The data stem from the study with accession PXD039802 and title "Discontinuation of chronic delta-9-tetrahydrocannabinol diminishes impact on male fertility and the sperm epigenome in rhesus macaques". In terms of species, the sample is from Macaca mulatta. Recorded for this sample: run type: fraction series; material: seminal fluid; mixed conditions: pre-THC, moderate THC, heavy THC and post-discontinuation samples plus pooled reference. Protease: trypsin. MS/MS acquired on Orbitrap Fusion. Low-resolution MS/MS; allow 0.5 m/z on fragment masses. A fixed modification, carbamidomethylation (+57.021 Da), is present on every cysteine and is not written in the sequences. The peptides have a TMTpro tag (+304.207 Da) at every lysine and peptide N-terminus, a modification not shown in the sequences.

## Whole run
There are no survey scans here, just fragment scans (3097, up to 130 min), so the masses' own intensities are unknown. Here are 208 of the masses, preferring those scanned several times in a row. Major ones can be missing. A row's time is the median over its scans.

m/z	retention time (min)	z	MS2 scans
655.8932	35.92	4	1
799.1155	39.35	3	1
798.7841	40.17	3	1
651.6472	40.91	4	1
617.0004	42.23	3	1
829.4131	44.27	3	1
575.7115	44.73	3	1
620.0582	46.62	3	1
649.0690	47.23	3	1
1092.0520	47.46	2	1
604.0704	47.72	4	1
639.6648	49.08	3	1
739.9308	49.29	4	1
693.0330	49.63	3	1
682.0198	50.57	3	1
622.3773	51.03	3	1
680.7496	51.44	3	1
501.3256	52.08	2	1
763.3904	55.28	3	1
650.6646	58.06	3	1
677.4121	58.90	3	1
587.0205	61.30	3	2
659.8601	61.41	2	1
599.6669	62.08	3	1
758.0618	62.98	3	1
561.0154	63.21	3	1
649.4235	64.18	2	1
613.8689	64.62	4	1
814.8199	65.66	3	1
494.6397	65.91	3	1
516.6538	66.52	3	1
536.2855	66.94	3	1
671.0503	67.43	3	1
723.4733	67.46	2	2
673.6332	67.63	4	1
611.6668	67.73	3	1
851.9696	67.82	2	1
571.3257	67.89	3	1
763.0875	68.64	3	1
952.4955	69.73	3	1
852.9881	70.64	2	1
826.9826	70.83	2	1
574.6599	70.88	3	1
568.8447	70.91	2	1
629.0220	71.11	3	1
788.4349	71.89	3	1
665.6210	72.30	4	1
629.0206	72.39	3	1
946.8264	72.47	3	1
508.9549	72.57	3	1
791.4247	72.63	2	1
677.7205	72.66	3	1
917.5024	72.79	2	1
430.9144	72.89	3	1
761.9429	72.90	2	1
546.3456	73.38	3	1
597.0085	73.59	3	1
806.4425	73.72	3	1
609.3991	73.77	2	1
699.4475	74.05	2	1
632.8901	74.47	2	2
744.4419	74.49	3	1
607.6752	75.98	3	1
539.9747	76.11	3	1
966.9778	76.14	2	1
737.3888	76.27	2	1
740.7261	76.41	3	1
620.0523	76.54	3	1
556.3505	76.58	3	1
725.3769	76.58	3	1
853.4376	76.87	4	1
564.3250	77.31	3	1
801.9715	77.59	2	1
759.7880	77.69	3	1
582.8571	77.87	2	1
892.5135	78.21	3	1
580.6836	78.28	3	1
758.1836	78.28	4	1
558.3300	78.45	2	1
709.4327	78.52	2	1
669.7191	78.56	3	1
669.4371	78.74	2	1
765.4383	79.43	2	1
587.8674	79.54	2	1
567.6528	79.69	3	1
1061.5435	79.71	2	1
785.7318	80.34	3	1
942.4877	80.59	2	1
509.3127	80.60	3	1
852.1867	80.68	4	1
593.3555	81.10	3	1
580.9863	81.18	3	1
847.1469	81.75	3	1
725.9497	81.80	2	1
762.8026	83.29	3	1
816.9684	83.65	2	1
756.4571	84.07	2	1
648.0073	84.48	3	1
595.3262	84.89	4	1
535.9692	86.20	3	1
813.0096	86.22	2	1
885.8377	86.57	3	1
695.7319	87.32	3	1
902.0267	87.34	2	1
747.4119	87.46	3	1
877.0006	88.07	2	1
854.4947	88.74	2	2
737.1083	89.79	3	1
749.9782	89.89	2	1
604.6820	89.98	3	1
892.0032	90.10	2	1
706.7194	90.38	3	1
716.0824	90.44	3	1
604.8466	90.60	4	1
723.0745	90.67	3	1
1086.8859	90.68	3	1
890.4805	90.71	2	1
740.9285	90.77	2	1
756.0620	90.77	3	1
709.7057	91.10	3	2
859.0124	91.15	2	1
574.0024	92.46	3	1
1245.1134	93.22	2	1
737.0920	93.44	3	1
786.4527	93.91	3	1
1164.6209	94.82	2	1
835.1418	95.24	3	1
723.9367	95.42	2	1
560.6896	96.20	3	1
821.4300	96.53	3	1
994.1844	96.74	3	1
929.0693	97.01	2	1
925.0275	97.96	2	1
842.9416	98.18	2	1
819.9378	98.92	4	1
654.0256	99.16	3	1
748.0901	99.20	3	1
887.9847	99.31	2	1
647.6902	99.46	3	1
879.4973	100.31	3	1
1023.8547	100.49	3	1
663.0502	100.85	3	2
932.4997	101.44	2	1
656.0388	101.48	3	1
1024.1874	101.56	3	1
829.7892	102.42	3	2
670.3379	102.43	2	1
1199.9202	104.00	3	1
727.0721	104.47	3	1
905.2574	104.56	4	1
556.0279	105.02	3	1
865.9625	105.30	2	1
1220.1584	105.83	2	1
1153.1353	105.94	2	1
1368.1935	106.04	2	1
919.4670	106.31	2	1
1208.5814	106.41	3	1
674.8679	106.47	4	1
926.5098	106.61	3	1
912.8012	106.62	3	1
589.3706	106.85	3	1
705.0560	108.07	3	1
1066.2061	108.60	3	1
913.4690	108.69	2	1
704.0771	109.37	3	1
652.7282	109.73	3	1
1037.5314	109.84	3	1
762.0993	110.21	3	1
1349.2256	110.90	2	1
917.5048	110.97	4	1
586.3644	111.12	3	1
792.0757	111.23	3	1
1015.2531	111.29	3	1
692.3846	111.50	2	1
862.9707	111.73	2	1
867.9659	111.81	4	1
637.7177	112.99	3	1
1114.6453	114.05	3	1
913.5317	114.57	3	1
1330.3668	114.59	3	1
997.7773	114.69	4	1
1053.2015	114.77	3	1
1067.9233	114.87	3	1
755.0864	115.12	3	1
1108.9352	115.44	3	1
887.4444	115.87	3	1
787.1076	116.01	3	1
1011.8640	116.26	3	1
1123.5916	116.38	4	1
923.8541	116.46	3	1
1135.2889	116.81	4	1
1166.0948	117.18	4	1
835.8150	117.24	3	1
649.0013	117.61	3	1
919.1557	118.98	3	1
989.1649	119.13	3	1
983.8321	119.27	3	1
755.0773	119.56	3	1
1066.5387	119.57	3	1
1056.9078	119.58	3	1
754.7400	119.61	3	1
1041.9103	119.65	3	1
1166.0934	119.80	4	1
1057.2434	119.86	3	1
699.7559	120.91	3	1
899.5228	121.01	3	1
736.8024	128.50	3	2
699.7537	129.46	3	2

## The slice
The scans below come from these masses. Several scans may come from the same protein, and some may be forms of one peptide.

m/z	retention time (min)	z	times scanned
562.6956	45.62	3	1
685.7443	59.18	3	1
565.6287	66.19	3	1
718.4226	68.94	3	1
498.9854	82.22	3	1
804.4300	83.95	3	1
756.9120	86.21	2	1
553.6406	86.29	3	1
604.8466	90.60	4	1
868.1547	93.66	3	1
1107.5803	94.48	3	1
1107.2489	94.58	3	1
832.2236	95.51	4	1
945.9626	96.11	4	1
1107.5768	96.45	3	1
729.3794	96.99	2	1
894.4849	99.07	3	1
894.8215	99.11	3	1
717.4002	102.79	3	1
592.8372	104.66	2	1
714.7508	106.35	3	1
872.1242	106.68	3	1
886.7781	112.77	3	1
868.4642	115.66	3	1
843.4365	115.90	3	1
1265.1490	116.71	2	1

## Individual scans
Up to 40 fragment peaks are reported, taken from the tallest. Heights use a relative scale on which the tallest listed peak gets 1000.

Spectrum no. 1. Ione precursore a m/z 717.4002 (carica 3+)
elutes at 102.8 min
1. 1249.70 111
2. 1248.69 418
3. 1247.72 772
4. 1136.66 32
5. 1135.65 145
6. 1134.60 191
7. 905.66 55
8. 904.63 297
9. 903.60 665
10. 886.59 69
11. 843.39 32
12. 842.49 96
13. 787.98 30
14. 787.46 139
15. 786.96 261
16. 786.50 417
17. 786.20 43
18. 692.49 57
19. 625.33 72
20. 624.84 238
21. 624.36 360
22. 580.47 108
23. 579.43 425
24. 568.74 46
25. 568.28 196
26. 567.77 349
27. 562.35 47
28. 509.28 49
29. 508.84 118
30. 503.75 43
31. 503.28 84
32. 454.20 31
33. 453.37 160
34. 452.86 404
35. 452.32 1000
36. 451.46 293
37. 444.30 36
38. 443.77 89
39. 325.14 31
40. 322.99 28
First choice: GFFADYEIPNLQK 99%
Identified fragments:
451.46 → y1
452.32 → y5^2+
503.28 → b6^2+
508.84 → y6^2+
509.28 → b2
562.35 → y2-17
567.77 → b7^2+
579.43 → y2
580.47 → y2 M+1
624.36 → b8^2+
692.49 → y3
786.50 → b11^2+
842.49 → b5
843.39 → b5 M+1
903.60 → y5
904.63 → y5 M+1
1134.60 → b7
1135.65 → b7 M+1
1247.72 → b8
1248.69 → b8 M+1

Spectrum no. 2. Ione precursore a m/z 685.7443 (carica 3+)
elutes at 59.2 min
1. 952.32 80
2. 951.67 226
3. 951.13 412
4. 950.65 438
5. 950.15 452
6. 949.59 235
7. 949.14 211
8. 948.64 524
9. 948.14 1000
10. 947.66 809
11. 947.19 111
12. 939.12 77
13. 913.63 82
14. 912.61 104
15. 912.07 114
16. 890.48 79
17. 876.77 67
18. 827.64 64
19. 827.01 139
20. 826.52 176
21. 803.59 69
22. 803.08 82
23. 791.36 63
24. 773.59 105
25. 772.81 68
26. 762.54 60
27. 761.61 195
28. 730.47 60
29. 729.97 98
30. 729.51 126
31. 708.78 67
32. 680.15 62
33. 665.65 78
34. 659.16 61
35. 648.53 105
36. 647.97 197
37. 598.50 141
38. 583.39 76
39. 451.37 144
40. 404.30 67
First choice: VSQNKEYFK 90%
Identified fragments:
404.30 → b1
451.37 → y1
583.39 → b5^2+
598.50 → y2
647.97 → b6^2+
729.51 → b7^2+
761.61 → y3
762.54 → y3 M+1
803.08 → b8^2+
826.52 → y8^2+
890.48 → y4

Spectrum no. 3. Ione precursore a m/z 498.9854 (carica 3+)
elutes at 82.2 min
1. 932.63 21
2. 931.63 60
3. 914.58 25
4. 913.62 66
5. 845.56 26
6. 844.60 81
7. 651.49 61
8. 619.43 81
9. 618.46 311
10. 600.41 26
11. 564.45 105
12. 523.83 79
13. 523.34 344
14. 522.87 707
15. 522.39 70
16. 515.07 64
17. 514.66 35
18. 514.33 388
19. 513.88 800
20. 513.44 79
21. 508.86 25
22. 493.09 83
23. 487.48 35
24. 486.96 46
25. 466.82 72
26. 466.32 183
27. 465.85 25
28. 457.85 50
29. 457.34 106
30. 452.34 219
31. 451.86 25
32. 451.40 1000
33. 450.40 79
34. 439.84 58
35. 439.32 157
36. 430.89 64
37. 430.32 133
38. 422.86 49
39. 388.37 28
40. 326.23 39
First choice: ISLPESLK 98%
Identified fragments:
326.23 → y3^2+
422.86 → b5^2+
430.32 → y5-18^2+
439.32 → y5^2+
451.40 → y1
457.34 → b6-18^2+
466.32 → b6^2+
493.09 → p-18^3+
513.88 → b7-18^2+
522.87 → b7^2+
564.45 → y2
600.41 → b3-18
618.46 → b3
619.43 → b3 M+1
651.49 → y3
844.60 → b5
845.56 → b5 M+1
913.62 → b6-18
914.58 → b6-18 M+1
931.63 → b6
932.63 → b6 M+1

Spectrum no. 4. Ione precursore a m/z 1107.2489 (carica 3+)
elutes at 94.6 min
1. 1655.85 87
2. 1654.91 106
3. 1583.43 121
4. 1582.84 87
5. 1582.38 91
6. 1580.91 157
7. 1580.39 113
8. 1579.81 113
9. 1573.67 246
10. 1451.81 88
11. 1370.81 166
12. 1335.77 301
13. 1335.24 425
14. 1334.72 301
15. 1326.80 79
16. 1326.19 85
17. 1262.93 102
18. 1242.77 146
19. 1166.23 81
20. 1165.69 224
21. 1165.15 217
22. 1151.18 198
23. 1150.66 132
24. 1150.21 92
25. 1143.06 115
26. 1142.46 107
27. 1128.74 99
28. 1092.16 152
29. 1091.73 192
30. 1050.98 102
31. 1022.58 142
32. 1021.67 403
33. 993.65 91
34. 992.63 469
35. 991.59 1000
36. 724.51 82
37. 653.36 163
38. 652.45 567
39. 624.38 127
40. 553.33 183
First choice: TFVPGSQPGEFTLGNIQNHPGLTSYVVR 90%
Identified fragments:
553.33 → b2
652.45 → b3
653.36 → b3 M+1
724.51 → y6
991.59 → y9
992.63 → y9 M+1
1021.67 → b7
1022.58 → b7 M+1
1128.74 → y10
1150.21 → y21^2+
1165.15 → b19^2+
1242.77 → y11
1334.72 → y25^2+
1370.81 → y12
1451.81 → b11
1573.67 → b27^2+
1580.91 → y14-17
1654.91 → y15
1655.85 → y15 M+1

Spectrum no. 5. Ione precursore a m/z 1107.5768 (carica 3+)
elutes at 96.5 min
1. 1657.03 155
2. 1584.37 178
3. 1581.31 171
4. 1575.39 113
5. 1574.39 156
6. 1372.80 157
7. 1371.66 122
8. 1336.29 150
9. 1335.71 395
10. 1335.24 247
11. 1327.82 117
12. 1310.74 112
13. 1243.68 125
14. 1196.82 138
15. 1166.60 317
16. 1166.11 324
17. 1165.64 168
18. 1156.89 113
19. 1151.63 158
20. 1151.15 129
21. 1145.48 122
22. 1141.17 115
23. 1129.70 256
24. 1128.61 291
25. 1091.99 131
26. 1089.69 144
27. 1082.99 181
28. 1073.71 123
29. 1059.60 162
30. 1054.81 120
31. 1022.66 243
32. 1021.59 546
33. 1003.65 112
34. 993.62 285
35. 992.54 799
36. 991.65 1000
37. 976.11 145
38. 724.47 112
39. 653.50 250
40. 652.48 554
Against scan 4, this peptide measures about 0.98 Da heavier. The peaks in common include that scan's b3, b7, b19^2+, y6, y9 and y10.
First choice: TFVPGSQPGEFTLGNIQN(+0.98)HPGLTSYVVR 65%; TFVPGSQPGEFTLGN(+0.98)IQNHPGLTSYVVR 10%; TFVPGSQPGEFTLGNIQ(+0.98)NHPGLTSYVVR 5%
The doubt is over which residue is modified.
Identified fragments, assuming the first:
652.48 → b3
653.50 → b3 M+1
724.47 → y6
991.65 → y9
992.54 → y9 M+1
1003.65 → b7-18
1021.59 → b7
1022.66 → b7 M+1
1073.71 → y19^2+
1128.61 → y10
1129.70 → y10 M+1
1156.89 → b19-18^2+
1165.64 → b19^2+
1243.68 → y11
1335.24 → y25^2+
1371.66 → y12

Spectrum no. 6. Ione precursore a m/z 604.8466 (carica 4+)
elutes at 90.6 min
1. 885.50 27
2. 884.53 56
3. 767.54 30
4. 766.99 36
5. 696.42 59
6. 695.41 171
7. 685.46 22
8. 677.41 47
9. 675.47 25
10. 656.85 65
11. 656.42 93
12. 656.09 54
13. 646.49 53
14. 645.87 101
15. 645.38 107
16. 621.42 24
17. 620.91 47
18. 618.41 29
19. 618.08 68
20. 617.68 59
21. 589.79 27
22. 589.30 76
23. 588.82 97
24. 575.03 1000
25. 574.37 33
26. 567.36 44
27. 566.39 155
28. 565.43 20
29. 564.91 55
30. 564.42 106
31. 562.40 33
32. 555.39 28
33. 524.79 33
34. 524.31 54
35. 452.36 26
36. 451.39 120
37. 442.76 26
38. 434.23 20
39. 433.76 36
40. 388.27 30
First choice: MYATIYELKEDK 99%
Identified fragments:
451.39 → y1
452.36 → y1 M+1
564.42 → y4^2+
566.39 → y2
567.36 → y2 M+1
575.03 → b9^3+
588.82 → b7^2+
645.38 → b8^2+
685.46 → y6^2+
695.41 → y3
696.42 → y3 M+1
766.99 → y7^2+
884.53 → b5
885.50 → b5 M+1

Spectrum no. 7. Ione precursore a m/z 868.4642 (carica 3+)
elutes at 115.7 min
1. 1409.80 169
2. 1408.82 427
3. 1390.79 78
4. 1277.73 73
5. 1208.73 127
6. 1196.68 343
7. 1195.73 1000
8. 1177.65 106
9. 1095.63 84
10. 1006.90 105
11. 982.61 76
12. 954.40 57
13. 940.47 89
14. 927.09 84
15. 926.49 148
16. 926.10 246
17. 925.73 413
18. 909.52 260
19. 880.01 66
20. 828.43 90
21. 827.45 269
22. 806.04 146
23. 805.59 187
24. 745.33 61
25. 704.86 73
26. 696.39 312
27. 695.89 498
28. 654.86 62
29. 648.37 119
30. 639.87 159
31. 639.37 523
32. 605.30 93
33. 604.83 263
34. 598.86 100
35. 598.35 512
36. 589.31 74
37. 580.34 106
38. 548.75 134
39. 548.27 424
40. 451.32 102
First choice: DVQDFWISLPGTLCSEK 99%
Identified fragments:
451.32 → y1
580.34 → y2
589.31 → y8-18^2+
598.35 → y8^2+
604.83 → b7^2+
639.37 → b8-18^2+
648.37 → b8^2+
654.86 → y9^2+
695.89 → b9-18^2+
704.86 → b9^2+
745.33 → b4-17
827.45 → y4
828.43 → y4 M+1
880.01 → b13-18^2+
909.52 → b5
940.47 → y5
1095.63 → b6
1177.65 → y8-18
1195.73 → y8
1196.68 → y8 M+1
1208.73 → b7
1277.73 → b8-18
1390.79 → b9-18
1408.82 → b9
1409.80 → b9 M+1

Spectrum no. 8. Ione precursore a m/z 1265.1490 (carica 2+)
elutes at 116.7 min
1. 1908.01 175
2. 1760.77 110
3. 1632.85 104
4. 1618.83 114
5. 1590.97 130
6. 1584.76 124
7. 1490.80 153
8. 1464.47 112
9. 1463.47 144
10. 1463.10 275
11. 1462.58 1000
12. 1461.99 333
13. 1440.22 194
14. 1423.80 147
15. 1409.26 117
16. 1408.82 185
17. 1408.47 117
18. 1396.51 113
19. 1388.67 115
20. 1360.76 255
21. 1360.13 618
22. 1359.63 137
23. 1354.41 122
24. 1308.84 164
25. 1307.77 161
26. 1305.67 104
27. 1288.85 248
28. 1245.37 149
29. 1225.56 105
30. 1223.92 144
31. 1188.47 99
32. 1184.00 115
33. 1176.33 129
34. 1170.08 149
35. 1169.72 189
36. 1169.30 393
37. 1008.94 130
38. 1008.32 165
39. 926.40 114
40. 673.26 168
First choice: AVFFAGN(+0.98)EYWIYSASTLER 75%; AVFFAGNEYWIYSASTLER with an M+1 precursor 5%
Either deamidation, or the instrument picked a heavier isotope.
Identified fragments, assuming the first:
926.40 → y8
1225.56 → y10
1388.67 → y11
1490.80 → b10
1632.85 → y13
1760.77 → y15
1908.01 → y16 or b14-17

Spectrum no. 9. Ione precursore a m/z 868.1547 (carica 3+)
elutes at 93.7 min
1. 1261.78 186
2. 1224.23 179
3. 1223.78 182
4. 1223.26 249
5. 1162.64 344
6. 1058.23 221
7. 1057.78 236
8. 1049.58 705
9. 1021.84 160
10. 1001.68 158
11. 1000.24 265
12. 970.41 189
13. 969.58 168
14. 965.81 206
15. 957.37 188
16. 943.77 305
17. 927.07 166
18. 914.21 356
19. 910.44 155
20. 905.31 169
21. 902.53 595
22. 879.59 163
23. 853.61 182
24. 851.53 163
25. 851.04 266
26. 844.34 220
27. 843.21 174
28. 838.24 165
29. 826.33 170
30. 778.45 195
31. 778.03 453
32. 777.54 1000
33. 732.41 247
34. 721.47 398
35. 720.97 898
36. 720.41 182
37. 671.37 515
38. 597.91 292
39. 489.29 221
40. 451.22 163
First choice: KVEGTAFVIFGIQDGEQR 99%
Identified fragments:
489.29 → y4
597.91 → b6^2+
671.37 → b7^2+
720.97 → b8^2+
732.41 → y6
777.54 → b9^2+
851.04 → b10^2+
879.59 → b11^2+
902.53 → y8
965.81 → b3
1000.24 → b13^2+
1049.58 → y9
1057.78 → b14^2+
1162.64 → y10
1261.78 → y11

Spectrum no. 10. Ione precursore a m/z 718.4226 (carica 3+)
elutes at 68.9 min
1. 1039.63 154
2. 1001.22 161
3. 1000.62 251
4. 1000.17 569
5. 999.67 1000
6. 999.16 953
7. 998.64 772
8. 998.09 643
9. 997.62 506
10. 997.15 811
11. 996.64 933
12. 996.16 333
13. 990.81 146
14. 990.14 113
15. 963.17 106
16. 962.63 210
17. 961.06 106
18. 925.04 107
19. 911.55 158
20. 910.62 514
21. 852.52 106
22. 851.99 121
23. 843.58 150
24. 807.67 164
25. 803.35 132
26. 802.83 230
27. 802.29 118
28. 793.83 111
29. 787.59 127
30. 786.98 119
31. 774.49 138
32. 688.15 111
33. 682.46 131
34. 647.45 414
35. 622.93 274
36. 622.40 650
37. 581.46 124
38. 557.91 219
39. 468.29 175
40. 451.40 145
First choice: YITLDEACKK 99%
Identified fragments:
451.40 → y1
468.29 → b1
557.91 → y4^2+
581.46 → b2
622.40 → y5^2+
682.46 → b3
786.98 → y8^2+
851.99 → b9^2+
910.62 → b5
911.55 → b5 M+1
1039.63 → b6

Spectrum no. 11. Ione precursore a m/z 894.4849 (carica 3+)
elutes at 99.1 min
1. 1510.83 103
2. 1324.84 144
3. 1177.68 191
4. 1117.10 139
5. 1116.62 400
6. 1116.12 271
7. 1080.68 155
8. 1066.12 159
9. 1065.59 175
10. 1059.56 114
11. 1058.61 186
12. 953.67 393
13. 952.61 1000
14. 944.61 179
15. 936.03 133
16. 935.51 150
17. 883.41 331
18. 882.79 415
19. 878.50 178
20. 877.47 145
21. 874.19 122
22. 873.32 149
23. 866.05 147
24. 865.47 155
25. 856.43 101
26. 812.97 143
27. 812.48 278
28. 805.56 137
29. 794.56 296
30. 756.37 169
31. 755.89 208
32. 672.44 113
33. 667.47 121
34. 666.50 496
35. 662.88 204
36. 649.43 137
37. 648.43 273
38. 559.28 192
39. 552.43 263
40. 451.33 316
First choice: TLQGTFPGAFGELYTQNTK 99%
Identified fragments:
451.33 → y1
552.43 → y2
648.43 → y3-18
662.88 → b10^2+
666.50 → y3
667.47 → y3 M+1
755.89 → b12^2+
794.56 → y4
805.56 → b5
812.48 → b13^2+
865.47 → y13^2+
877.47 → y5-18
878.50 → y5-17
935.51 → b15-18^2+ or b6-17
944.61 → b15^2+
952.61 → b6
953.67 → b6 M+1
1058.61 → y6
1059.56 → y6 M+1
1065.59 → b17^2+
1116.12 → b18^2+
1177.68 → b9
1324.84 → b10
1510.83 → b12

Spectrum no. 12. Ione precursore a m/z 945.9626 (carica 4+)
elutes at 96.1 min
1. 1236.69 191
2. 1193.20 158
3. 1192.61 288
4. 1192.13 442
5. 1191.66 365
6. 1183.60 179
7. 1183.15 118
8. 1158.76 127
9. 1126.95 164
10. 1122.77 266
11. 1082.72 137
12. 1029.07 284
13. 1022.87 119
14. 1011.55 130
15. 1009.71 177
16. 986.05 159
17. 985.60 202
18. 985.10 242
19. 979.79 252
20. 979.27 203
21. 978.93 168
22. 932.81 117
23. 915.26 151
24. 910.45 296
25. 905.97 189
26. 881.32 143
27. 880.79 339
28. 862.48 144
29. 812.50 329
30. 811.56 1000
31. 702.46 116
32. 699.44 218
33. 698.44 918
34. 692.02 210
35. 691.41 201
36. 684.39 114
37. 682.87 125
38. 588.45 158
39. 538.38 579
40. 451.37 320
First choice: LAVNCFLNDNGQCQCTSIGAQNTVLCSK 99%
Identified fragments:
451.37 → y1
538.38 → y2
588.45 → b3
684.39 → b4-18
691.41 → y10^2+
698.44 → y3
699.44 → y3 M+1
702.46 → b4
811.56 → y4
812.50 → y4 M+1
862.48 → b5
910.45 → y5
1009.71 → b6
1011.55 → y6
1122.77 → b7
1158.76 → y18^2+
1191.66 → b18-18^2+
1236.69 → b8

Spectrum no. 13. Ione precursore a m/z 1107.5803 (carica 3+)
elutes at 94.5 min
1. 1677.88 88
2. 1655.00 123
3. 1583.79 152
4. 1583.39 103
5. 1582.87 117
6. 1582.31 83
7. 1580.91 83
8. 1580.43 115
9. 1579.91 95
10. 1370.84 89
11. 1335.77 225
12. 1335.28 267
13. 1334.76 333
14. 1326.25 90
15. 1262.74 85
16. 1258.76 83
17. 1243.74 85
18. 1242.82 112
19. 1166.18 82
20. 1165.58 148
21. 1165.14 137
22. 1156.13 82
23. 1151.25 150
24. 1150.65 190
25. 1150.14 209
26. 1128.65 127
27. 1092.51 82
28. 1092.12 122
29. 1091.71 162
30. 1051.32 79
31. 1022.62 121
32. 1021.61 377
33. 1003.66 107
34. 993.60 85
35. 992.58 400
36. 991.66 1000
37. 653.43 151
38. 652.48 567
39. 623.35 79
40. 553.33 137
First choice: TFVPGSQPGEFTLGNIQNHPGLTSYVVR with an M+1 precursor 50%; TFVPGSQ(+0.98)PGEFTLGNIQNHPGLTSYVVR 15%; TFVPGSQPGEFTLGNIQN(+0.98)HPGLTSYVVR 5%; TFVPGSQPGEFTLGN(+0.98)IQNHPGLTSYVVR 5%
Identified fragments, assuming the first:
553.33 → b2
623.35 → y5
652.48 → b3
653.43 → b3 M+1
991.66 → y9
992.58 → y9 M+1
1003.66 → b7-18
1021.61 → b7
1022.62 → b7 M+1
1128.65 → y10
1150.14 → y21^2+
1156.13 → b19-18^2+
1165.58 → b19^2+
1242.82 → y11
1243.74 → y11 M+1
1334.76 → y25^2+
1370.84 → y12
1579.91 → y14-18
1655.00 → y15

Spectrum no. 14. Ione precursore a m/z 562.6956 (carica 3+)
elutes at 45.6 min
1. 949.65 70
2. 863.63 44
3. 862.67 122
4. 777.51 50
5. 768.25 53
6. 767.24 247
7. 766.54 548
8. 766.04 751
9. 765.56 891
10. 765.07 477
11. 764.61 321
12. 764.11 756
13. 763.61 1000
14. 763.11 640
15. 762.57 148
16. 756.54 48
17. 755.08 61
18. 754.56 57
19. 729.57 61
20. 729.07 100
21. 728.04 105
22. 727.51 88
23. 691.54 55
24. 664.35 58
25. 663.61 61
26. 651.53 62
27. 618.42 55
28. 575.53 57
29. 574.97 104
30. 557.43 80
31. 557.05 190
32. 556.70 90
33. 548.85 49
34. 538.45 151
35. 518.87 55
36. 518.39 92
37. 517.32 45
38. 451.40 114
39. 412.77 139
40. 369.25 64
First choice: KSPNLSK 99%
Identified fragments:
412.77 → b2^2+
451.40 → y1
518.39 → b4^2+
538.45 → y2
557.05 → p-18^3+
574.97 → b5^2+
618.42 → b6^2+
651.53 → y3
765.56 → y4
862.67 → y5
863.63 → y5 M+1
949.65 → y6

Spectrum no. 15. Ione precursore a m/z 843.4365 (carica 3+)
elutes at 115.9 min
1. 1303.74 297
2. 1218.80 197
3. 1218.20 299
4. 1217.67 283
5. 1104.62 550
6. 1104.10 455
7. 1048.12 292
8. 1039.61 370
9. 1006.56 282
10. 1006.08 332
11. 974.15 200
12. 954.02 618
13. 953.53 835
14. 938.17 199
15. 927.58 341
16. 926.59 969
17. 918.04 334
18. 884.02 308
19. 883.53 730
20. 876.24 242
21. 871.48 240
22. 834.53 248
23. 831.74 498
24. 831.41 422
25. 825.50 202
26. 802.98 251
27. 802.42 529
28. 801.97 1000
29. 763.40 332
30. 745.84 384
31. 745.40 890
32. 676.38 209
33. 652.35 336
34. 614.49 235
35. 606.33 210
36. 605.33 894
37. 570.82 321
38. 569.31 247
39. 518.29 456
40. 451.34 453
First choice: AVFFAGNEYWIYSASTLER 90%
Identified fragments:
518.29 → y4
605.33 → y5
606.33 → y5 M+1
652.35 → b9^2+
676.38 → y6
745.40 → b10^2+
763.40 → y7
801.97 → b11^2+
871.48 → y15-18^2+
883.53 → b12^2+
918.04 → b13-18^2+
926.59 → y8
927.58 → y8 M+1
954.02 → y16^2+
1006.08 → b15^2+
1039.61 → y9
1104.10 → b17-18^2+
1303.74 → b9

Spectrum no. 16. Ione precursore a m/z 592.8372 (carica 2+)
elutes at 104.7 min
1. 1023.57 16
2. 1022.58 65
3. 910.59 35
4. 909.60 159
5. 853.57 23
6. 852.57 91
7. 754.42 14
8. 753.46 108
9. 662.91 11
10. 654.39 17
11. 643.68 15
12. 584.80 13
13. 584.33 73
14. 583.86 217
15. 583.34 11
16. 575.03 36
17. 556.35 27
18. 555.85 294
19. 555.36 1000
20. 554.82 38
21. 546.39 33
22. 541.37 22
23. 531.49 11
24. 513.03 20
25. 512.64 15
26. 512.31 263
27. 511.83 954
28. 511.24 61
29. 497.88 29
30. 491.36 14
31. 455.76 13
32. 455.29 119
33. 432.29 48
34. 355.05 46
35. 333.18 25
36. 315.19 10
First choice: WYVVGLSG 99%
Identified fragments:
315.19 → y4-18
333.18 → y4
432.29 → y5
491.36 → b1
583.86 → p-18^2+
654.39 → b2
753.46 → b3
754.42 → b3 M+1
852.57 → b4
853.57 → b4 M+1
909.60 → b5
910.59 → b5 M+1
1022.58 → b6
1023.57 → b6 M+1

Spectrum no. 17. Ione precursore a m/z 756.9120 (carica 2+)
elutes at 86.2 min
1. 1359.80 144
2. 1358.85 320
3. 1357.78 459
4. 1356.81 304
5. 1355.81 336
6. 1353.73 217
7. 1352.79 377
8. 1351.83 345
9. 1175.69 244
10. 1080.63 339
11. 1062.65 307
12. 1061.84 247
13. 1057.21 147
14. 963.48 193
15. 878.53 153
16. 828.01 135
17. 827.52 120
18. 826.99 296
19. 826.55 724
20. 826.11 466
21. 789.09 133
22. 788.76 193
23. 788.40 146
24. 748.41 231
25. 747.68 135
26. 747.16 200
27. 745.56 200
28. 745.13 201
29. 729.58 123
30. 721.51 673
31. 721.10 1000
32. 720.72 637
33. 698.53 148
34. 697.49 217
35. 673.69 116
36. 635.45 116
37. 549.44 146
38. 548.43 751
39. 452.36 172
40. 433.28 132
First choice: QYYGFVLYR 90%
Identified fragments:
433.28 → b1 or y3-18
697.49 → y5
963.48 → b5
1062.65 → b6
1080.63 → y8
1175.69 → b7

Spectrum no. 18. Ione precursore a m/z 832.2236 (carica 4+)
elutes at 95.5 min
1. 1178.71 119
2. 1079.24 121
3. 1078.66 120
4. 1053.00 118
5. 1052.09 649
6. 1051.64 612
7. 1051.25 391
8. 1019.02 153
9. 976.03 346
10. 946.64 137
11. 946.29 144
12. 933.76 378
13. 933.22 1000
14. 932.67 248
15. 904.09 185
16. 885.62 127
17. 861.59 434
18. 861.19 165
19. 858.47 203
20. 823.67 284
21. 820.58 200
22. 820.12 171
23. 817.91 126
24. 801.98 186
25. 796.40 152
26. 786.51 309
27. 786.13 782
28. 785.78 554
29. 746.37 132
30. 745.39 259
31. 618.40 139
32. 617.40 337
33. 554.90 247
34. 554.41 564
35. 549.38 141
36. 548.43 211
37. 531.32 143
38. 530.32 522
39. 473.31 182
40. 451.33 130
First choice: IAVSKPN(+0.98)GPQPQTDLQALLQSGAQVR 50%; IAVSKPNGPQ(+0.98)PQTDLQALLQSGAQVR 15%; IAVSKPNGPQPQ(+0.98)TDLQALLQSGAQVR 5%
The doubt is over which residue is modified.
Identified fragments, assuming the first:
473.31 → y4
530.32 → y5
531.32 → y5 M+1
554.41 → b5^2+
617.40 → y6
618.40 → y6 M+1
745.39 → y7
746.37 → y7 M+1
801.98 → b10^2+
858.47 → y8
946.64 → y24^3+
1078.66 → b15^2+

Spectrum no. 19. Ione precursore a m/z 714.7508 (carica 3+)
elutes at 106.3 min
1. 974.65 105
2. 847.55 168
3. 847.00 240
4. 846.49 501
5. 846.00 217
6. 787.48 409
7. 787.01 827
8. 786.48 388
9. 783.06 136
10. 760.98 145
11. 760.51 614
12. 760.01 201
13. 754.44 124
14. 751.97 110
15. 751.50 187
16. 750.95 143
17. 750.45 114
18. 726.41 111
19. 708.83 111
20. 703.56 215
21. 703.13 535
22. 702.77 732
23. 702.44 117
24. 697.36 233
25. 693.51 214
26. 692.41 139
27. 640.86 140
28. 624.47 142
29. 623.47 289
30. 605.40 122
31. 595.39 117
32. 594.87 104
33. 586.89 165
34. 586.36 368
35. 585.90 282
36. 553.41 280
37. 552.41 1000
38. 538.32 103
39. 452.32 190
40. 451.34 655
First choice: VESLLQTLDQSATK with an M+1 precursor 90%
Identified fragments:
451.34 → y1
452.32 → y1 M+1
538.32 → b7^2+
552.41 → y2
553.41 → y2 M+1
585.90 → b8-18^2+
594.87 → b8^2+
605.40 → y3-18
623.47 → y3
624.47 → y3 M+1
750.95 → b11-18^2+
760.01 → b11^2+
786.48 → b12-18^2+
846.00 → b13^2+
974.65 → b6

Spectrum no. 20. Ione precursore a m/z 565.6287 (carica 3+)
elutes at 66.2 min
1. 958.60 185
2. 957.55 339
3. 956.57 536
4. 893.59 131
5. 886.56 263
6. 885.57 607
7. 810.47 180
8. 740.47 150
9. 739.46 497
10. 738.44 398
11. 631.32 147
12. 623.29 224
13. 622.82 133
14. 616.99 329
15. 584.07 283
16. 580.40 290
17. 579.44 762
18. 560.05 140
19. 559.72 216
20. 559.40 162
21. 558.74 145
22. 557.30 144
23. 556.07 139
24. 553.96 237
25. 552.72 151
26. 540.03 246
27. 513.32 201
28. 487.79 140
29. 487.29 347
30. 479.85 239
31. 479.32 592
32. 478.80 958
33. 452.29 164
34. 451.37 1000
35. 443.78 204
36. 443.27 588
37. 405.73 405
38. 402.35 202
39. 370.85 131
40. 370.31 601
First choice: CCLFACQK 99%
Identified fragments:
370.31 → y3^2+
405.73 → y4^2+
443.27 → b4^2+
451.37 → y1
452.29 → y1 M+1
478.80 → b5^2+
558.74 → b6^2+
559.72 → p-18^3+
579.44 → y2
580.40 → y2 M+1
622.82 → b7^2+
738.44 → b3
739.46 → y3
740.47 → y3 M+1
810.47 → y4
885.57 → b4
886.56 → b4 M+1
956.57 → b5

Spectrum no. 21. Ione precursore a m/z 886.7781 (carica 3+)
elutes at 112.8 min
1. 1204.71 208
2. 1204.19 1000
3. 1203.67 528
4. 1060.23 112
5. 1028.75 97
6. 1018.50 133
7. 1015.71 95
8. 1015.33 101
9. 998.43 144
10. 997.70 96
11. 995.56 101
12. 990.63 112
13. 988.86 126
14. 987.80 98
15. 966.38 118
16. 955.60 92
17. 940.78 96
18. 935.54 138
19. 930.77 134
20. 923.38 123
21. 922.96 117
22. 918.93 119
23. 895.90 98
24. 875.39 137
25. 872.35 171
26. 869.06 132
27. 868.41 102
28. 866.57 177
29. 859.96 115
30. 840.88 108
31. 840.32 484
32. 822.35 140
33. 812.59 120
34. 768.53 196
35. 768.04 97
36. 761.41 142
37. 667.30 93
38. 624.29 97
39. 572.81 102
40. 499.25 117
First choice: GPLINSEFYTGWLDHWGQPH 90%
Identified fragments:
624.29 → y5
667.30 → y11^2+ or b4-18
761.41 → y6
822.35 → y13^2+
930.77 → y15^2+
987.80 → y16^2+
1015.71 → b7
1018.50 → b15^2+
1203.67 → b18^2+

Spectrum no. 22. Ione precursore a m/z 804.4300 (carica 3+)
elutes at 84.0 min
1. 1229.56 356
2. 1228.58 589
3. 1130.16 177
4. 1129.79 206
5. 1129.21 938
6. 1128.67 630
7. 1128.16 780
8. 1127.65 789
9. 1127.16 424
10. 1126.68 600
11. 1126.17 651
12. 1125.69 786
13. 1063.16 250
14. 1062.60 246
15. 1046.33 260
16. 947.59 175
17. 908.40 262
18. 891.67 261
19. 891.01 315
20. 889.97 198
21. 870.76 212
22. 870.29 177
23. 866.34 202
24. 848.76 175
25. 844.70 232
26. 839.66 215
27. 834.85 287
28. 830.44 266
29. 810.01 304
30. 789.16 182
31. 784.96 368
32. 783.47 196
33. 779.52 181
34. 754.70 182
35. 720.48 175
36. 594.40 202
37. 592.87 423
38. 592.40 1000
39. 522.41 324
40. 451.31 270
First choice: KAFLDCCNYITELR 90%
Identified fragments:
592.40 → b5^2+
891.01 → b9^2+
908.40 → y7
947.59 → b10^2+
1062.60 → b12^2+
1228.58 → y9
1229.56 → y9 M+1

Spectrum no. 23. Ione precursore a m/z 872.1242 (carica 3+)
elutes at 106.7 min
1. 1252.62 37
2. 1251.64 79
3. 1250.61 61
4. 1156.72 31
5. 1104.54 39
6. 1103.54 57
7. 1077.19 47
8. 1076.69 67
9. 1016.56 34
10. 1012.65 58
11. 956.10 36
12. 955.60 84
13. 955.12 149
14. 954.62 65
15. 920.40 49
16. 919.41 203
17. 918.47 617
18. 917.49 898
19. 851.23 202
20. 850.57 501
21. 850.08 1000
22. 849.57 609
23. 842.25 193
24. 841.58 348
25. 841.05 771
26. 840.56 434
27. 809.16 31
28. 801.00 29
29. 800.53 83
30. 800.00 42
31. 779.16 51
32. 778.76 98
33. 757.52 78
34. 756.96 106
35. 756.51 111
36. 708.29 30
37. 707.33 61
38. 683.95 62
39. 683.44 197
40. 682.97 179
First choice: SLGLPENHIVFSVPIDQCIDG 90%
Identified fragments:
682.97 → b10^2+
707.33 → y6
708.29 → y6 M+1
756.51 → b11^2+
800.00 → b12^2+
840.56 → b13-18^2+
849.57 → b13^2+
917.49 → y8
918.47 → y8 M+1
954.62 → b15^2+
1016.56 → y9
1103.54 → y10
1104.54 → y10 M+1
1250.61 → y11

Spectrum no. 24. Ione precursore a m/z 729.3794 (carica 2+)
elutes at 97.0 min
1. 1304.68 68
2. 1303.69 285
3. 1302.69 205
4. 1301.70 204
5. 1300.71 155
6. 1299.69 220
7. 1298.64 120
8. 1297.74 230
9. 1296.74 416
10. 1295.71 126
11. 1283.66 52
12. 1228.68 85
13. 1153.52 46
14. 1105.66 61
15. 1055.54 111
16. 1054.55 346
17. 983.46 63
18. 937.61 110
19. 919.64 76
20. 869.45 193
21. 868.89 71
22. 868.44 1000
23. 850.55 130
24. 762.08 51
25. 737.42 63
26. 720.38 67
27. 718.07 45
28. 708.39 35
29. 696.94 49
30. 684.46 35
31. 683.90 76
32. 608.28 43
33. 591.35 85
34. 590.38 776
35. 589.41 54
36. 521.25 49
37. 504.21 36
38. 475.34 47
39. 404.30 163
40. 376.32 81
First choice: VADFLSWCR 99%
Identified fragments:
376.32 → a1
404.30 → b1
475.34 → b2
504.21 → y3-17
521.25 → y3
590.38 → b3
591.35 → b3 M+1
608.28 → y4
737.42 → b4
850.55 → b5
868.44 → y6
919.64 → b6-18
937.61 → b6
983.46 → y7
1054.55 → y8
1055.54 → y8 M+1
1105.66 → b7-18
1283.66 → b8

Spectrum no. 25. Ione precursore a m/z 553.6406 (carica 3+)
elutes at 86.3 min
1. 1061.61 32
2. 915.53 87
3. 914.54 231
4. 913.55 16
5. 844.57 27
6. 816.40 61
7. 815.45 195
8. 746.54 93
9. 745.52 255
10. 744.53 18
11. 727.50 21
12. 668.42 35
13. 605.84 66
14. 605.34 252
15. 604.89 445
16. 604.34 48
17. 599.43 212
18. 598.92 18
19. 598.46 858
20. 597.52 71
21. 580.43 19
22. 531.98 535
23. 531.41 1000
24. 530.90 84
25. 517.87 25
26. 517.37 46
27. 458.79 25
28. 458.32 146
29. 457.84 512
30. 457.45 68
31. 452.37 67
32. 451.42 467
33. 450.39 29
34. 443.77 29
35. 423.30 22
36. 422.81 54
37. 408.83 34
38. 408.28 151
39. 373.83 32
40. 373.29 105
First choice: EYAM(+15.99)VFFK 99%
Identified fragments:
373.29 → y3^2+
408.28 → b4^2+
422.81 → y4^2+
451.42 → y1
452.37 → y1 M+1
457.84 → b5^2+
531.41 → b6^2+
531.98 → y6^2+
580.43 → y2-18
597.52 → b2
598.46 → y2
604.89 → b7^2+
668.42 → b3
727.50 → y3-18
745.52 → y3
746.54 → y3 M+1
815.45 → b4
816.40 → b4 M+1
844.57 → y4
914.54 → b5
915.53 → b5 M+1
1061.61 → b6

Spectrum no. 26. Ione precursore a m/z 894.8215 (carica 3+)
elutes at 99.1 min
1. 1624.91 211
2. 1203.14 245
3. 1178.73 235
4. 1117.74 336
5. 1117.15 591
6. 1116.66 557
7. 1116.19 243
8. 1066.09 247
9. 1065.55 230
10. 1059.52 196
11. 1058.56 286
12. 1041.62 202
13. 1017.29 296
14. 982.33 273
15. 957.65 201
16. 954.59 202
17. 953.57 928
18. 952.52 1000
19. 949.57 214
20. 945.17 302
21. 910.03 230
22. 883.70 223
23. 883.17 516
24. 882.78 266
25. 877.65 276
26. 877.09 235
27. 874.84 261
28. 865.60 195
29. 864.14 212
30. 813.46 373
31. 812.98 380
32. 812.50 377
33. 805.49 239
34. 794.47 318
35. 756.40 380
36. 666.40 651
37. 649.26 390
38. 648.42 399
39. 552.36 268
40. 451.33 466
Compared with scan 11, this peptide measures about 1.01 Da heavier. Recurring here: that scan's y1, y2, y3, y4, y6 and y13^2+.
First choice: TLQ(+0.98)GTFPGAFGELYTQNTK 65%; TLQGTFPGAFGELYTQNTK with an M+1 precursor 10%
Either deamidation, or the instrument picked a heavier isotope.
Identified fragments, assuming the first:
451.33 → y1
552.36 → y2
648.42 → b3
666.40 → y3
756.40 → b12^2+
794.47 → y4
812.98 → b13^2+
865.60 → y13^2+
945.17 → b15^2+
1041.62 → y6-17
1058.56 → y6
1059.52 → y6 M+1
1066.09 → b17^2+
1116.66 → b18^2+
1178.73 → b9
1624.91 → b13

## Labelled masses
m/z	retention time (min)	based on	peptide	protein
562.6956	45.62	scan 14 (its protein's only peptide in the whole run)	KSPNLSK	PSMD8 (rests on one peptide)
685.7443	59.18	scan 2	VSQNKEYFK	LCN2
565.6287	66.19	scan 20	CCLFACQK	Putative protease inhibitor WAP8 (F7HTE2)
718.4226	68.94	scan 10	YITLDEACKK	Complement C3 (H9EXI6)
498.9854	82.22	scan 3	ISLPESLK	Complement C3 (H9EXI6)
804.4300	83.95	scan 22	KAFLDCCNYITELR	Complement C3 (H9EXI6)
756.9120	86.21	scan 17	QYYGFVLYR	GLB1
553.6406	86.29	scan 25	EYAM(+15.99)VFFK	LCN2
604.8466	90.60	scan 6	MYATIYELKEDK	LCN2
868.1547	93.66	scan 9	KVEGTAFVIFGIQDGEQR	Complement C3 (H9EXI6)
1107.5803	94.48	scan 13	TFVPGSQPGEFTLGNIQNHPGLTSYVVR with an M+1 precursor (only a guess)	LCN2, if the peptide is right
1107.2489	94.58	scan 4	TFVPGSQPGEFTLGNIQNHPGLTSYVVR	LCN2
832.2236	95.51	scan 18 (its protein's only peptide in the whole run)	IAVSKPN(+0.98)GPQPQTDLQALLQSGAQVR (uncertain)	PLD3, if the peptide is right (rests on one peptide)
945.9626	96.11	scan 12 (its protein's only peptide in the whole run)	LAVNCFLNDNGQCQCTSIGAQNTVLCSK	TACSTD1 (rests on one peptide)
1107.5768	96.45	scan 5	TFVPGSQPGEFTLGNIQN(+0.98)HPGLTSYVVR (uncertain)	LCN2, if the peptide is right
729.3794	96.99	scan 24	VADFLSWCR	BST1
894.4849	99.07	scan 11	TLQGTFPGAFGELYTQNTK	GPC1
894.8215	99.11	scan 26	TLQ(+0.98)GTFPGAFGELYTQNTK (uncertain)	GPC1, if the peptide is right
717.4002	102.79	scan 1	GFFADYEIPNLQK	BST1
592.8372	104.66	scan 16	WYVVGLSG	LCN2
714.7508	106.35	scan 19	VESLLQTLDQSATK with an M+1 precursor	Ovostatin homolog 2-like (F6TLI5)
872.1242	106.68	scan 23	SLGLPENHIVFSVPIDQCIDG	LCN2
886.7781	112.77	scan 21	GPLINSEFYTGWLDHWGQPH	GLB1
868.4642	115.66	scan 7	DVQDFWISLPGTLCSEK	GPC1
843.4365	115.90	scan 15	AVFFAGNEYWIYSASTLER	MMP2
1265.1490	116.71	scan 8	AVFFAGN(+0.98)EYWIYSASTLER (uncertain)	MMP2, if the peptide is right

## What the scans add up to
- Scans 1 and 24: 2 peptides of ADP-ribosyl cyclase/cyclic ADP-ribose hydrolase (BST1, F6QEZ3). These scans cover residues 134-142 and 201-213 of its 315 residues.
- Scans 2, 4, 6, 16, 23 and 25: 6 peptides of Lipocalin 2 (LCN2, H9H4D4). These scans cover residues 90-97, 110-121, 141-168, 176-183, 185-193 and 217-237 of its 237 residues. Scans 5 and 13 may belong here too.
- Scans 3, 9, 10 and 22: 4 peptides of Complement C3 (C3, H9EXI6). These scans cover residues 264-289 and 713-735 of its 1663 residues.
- Scans 7 and 11: 2 peptides of Glypican-1 (GPC1, A0A5F7ZKH7). These scans cover residues 347-365 and 614-630 of its 784 residues. Scan 26 may belong here too.
- Scans 17 and 21: 2 peptides of Beta-galactosidase (GLB1, A0A1D5RDB4). These scans cover residues 319-338 and 468-476 of its 739 residues.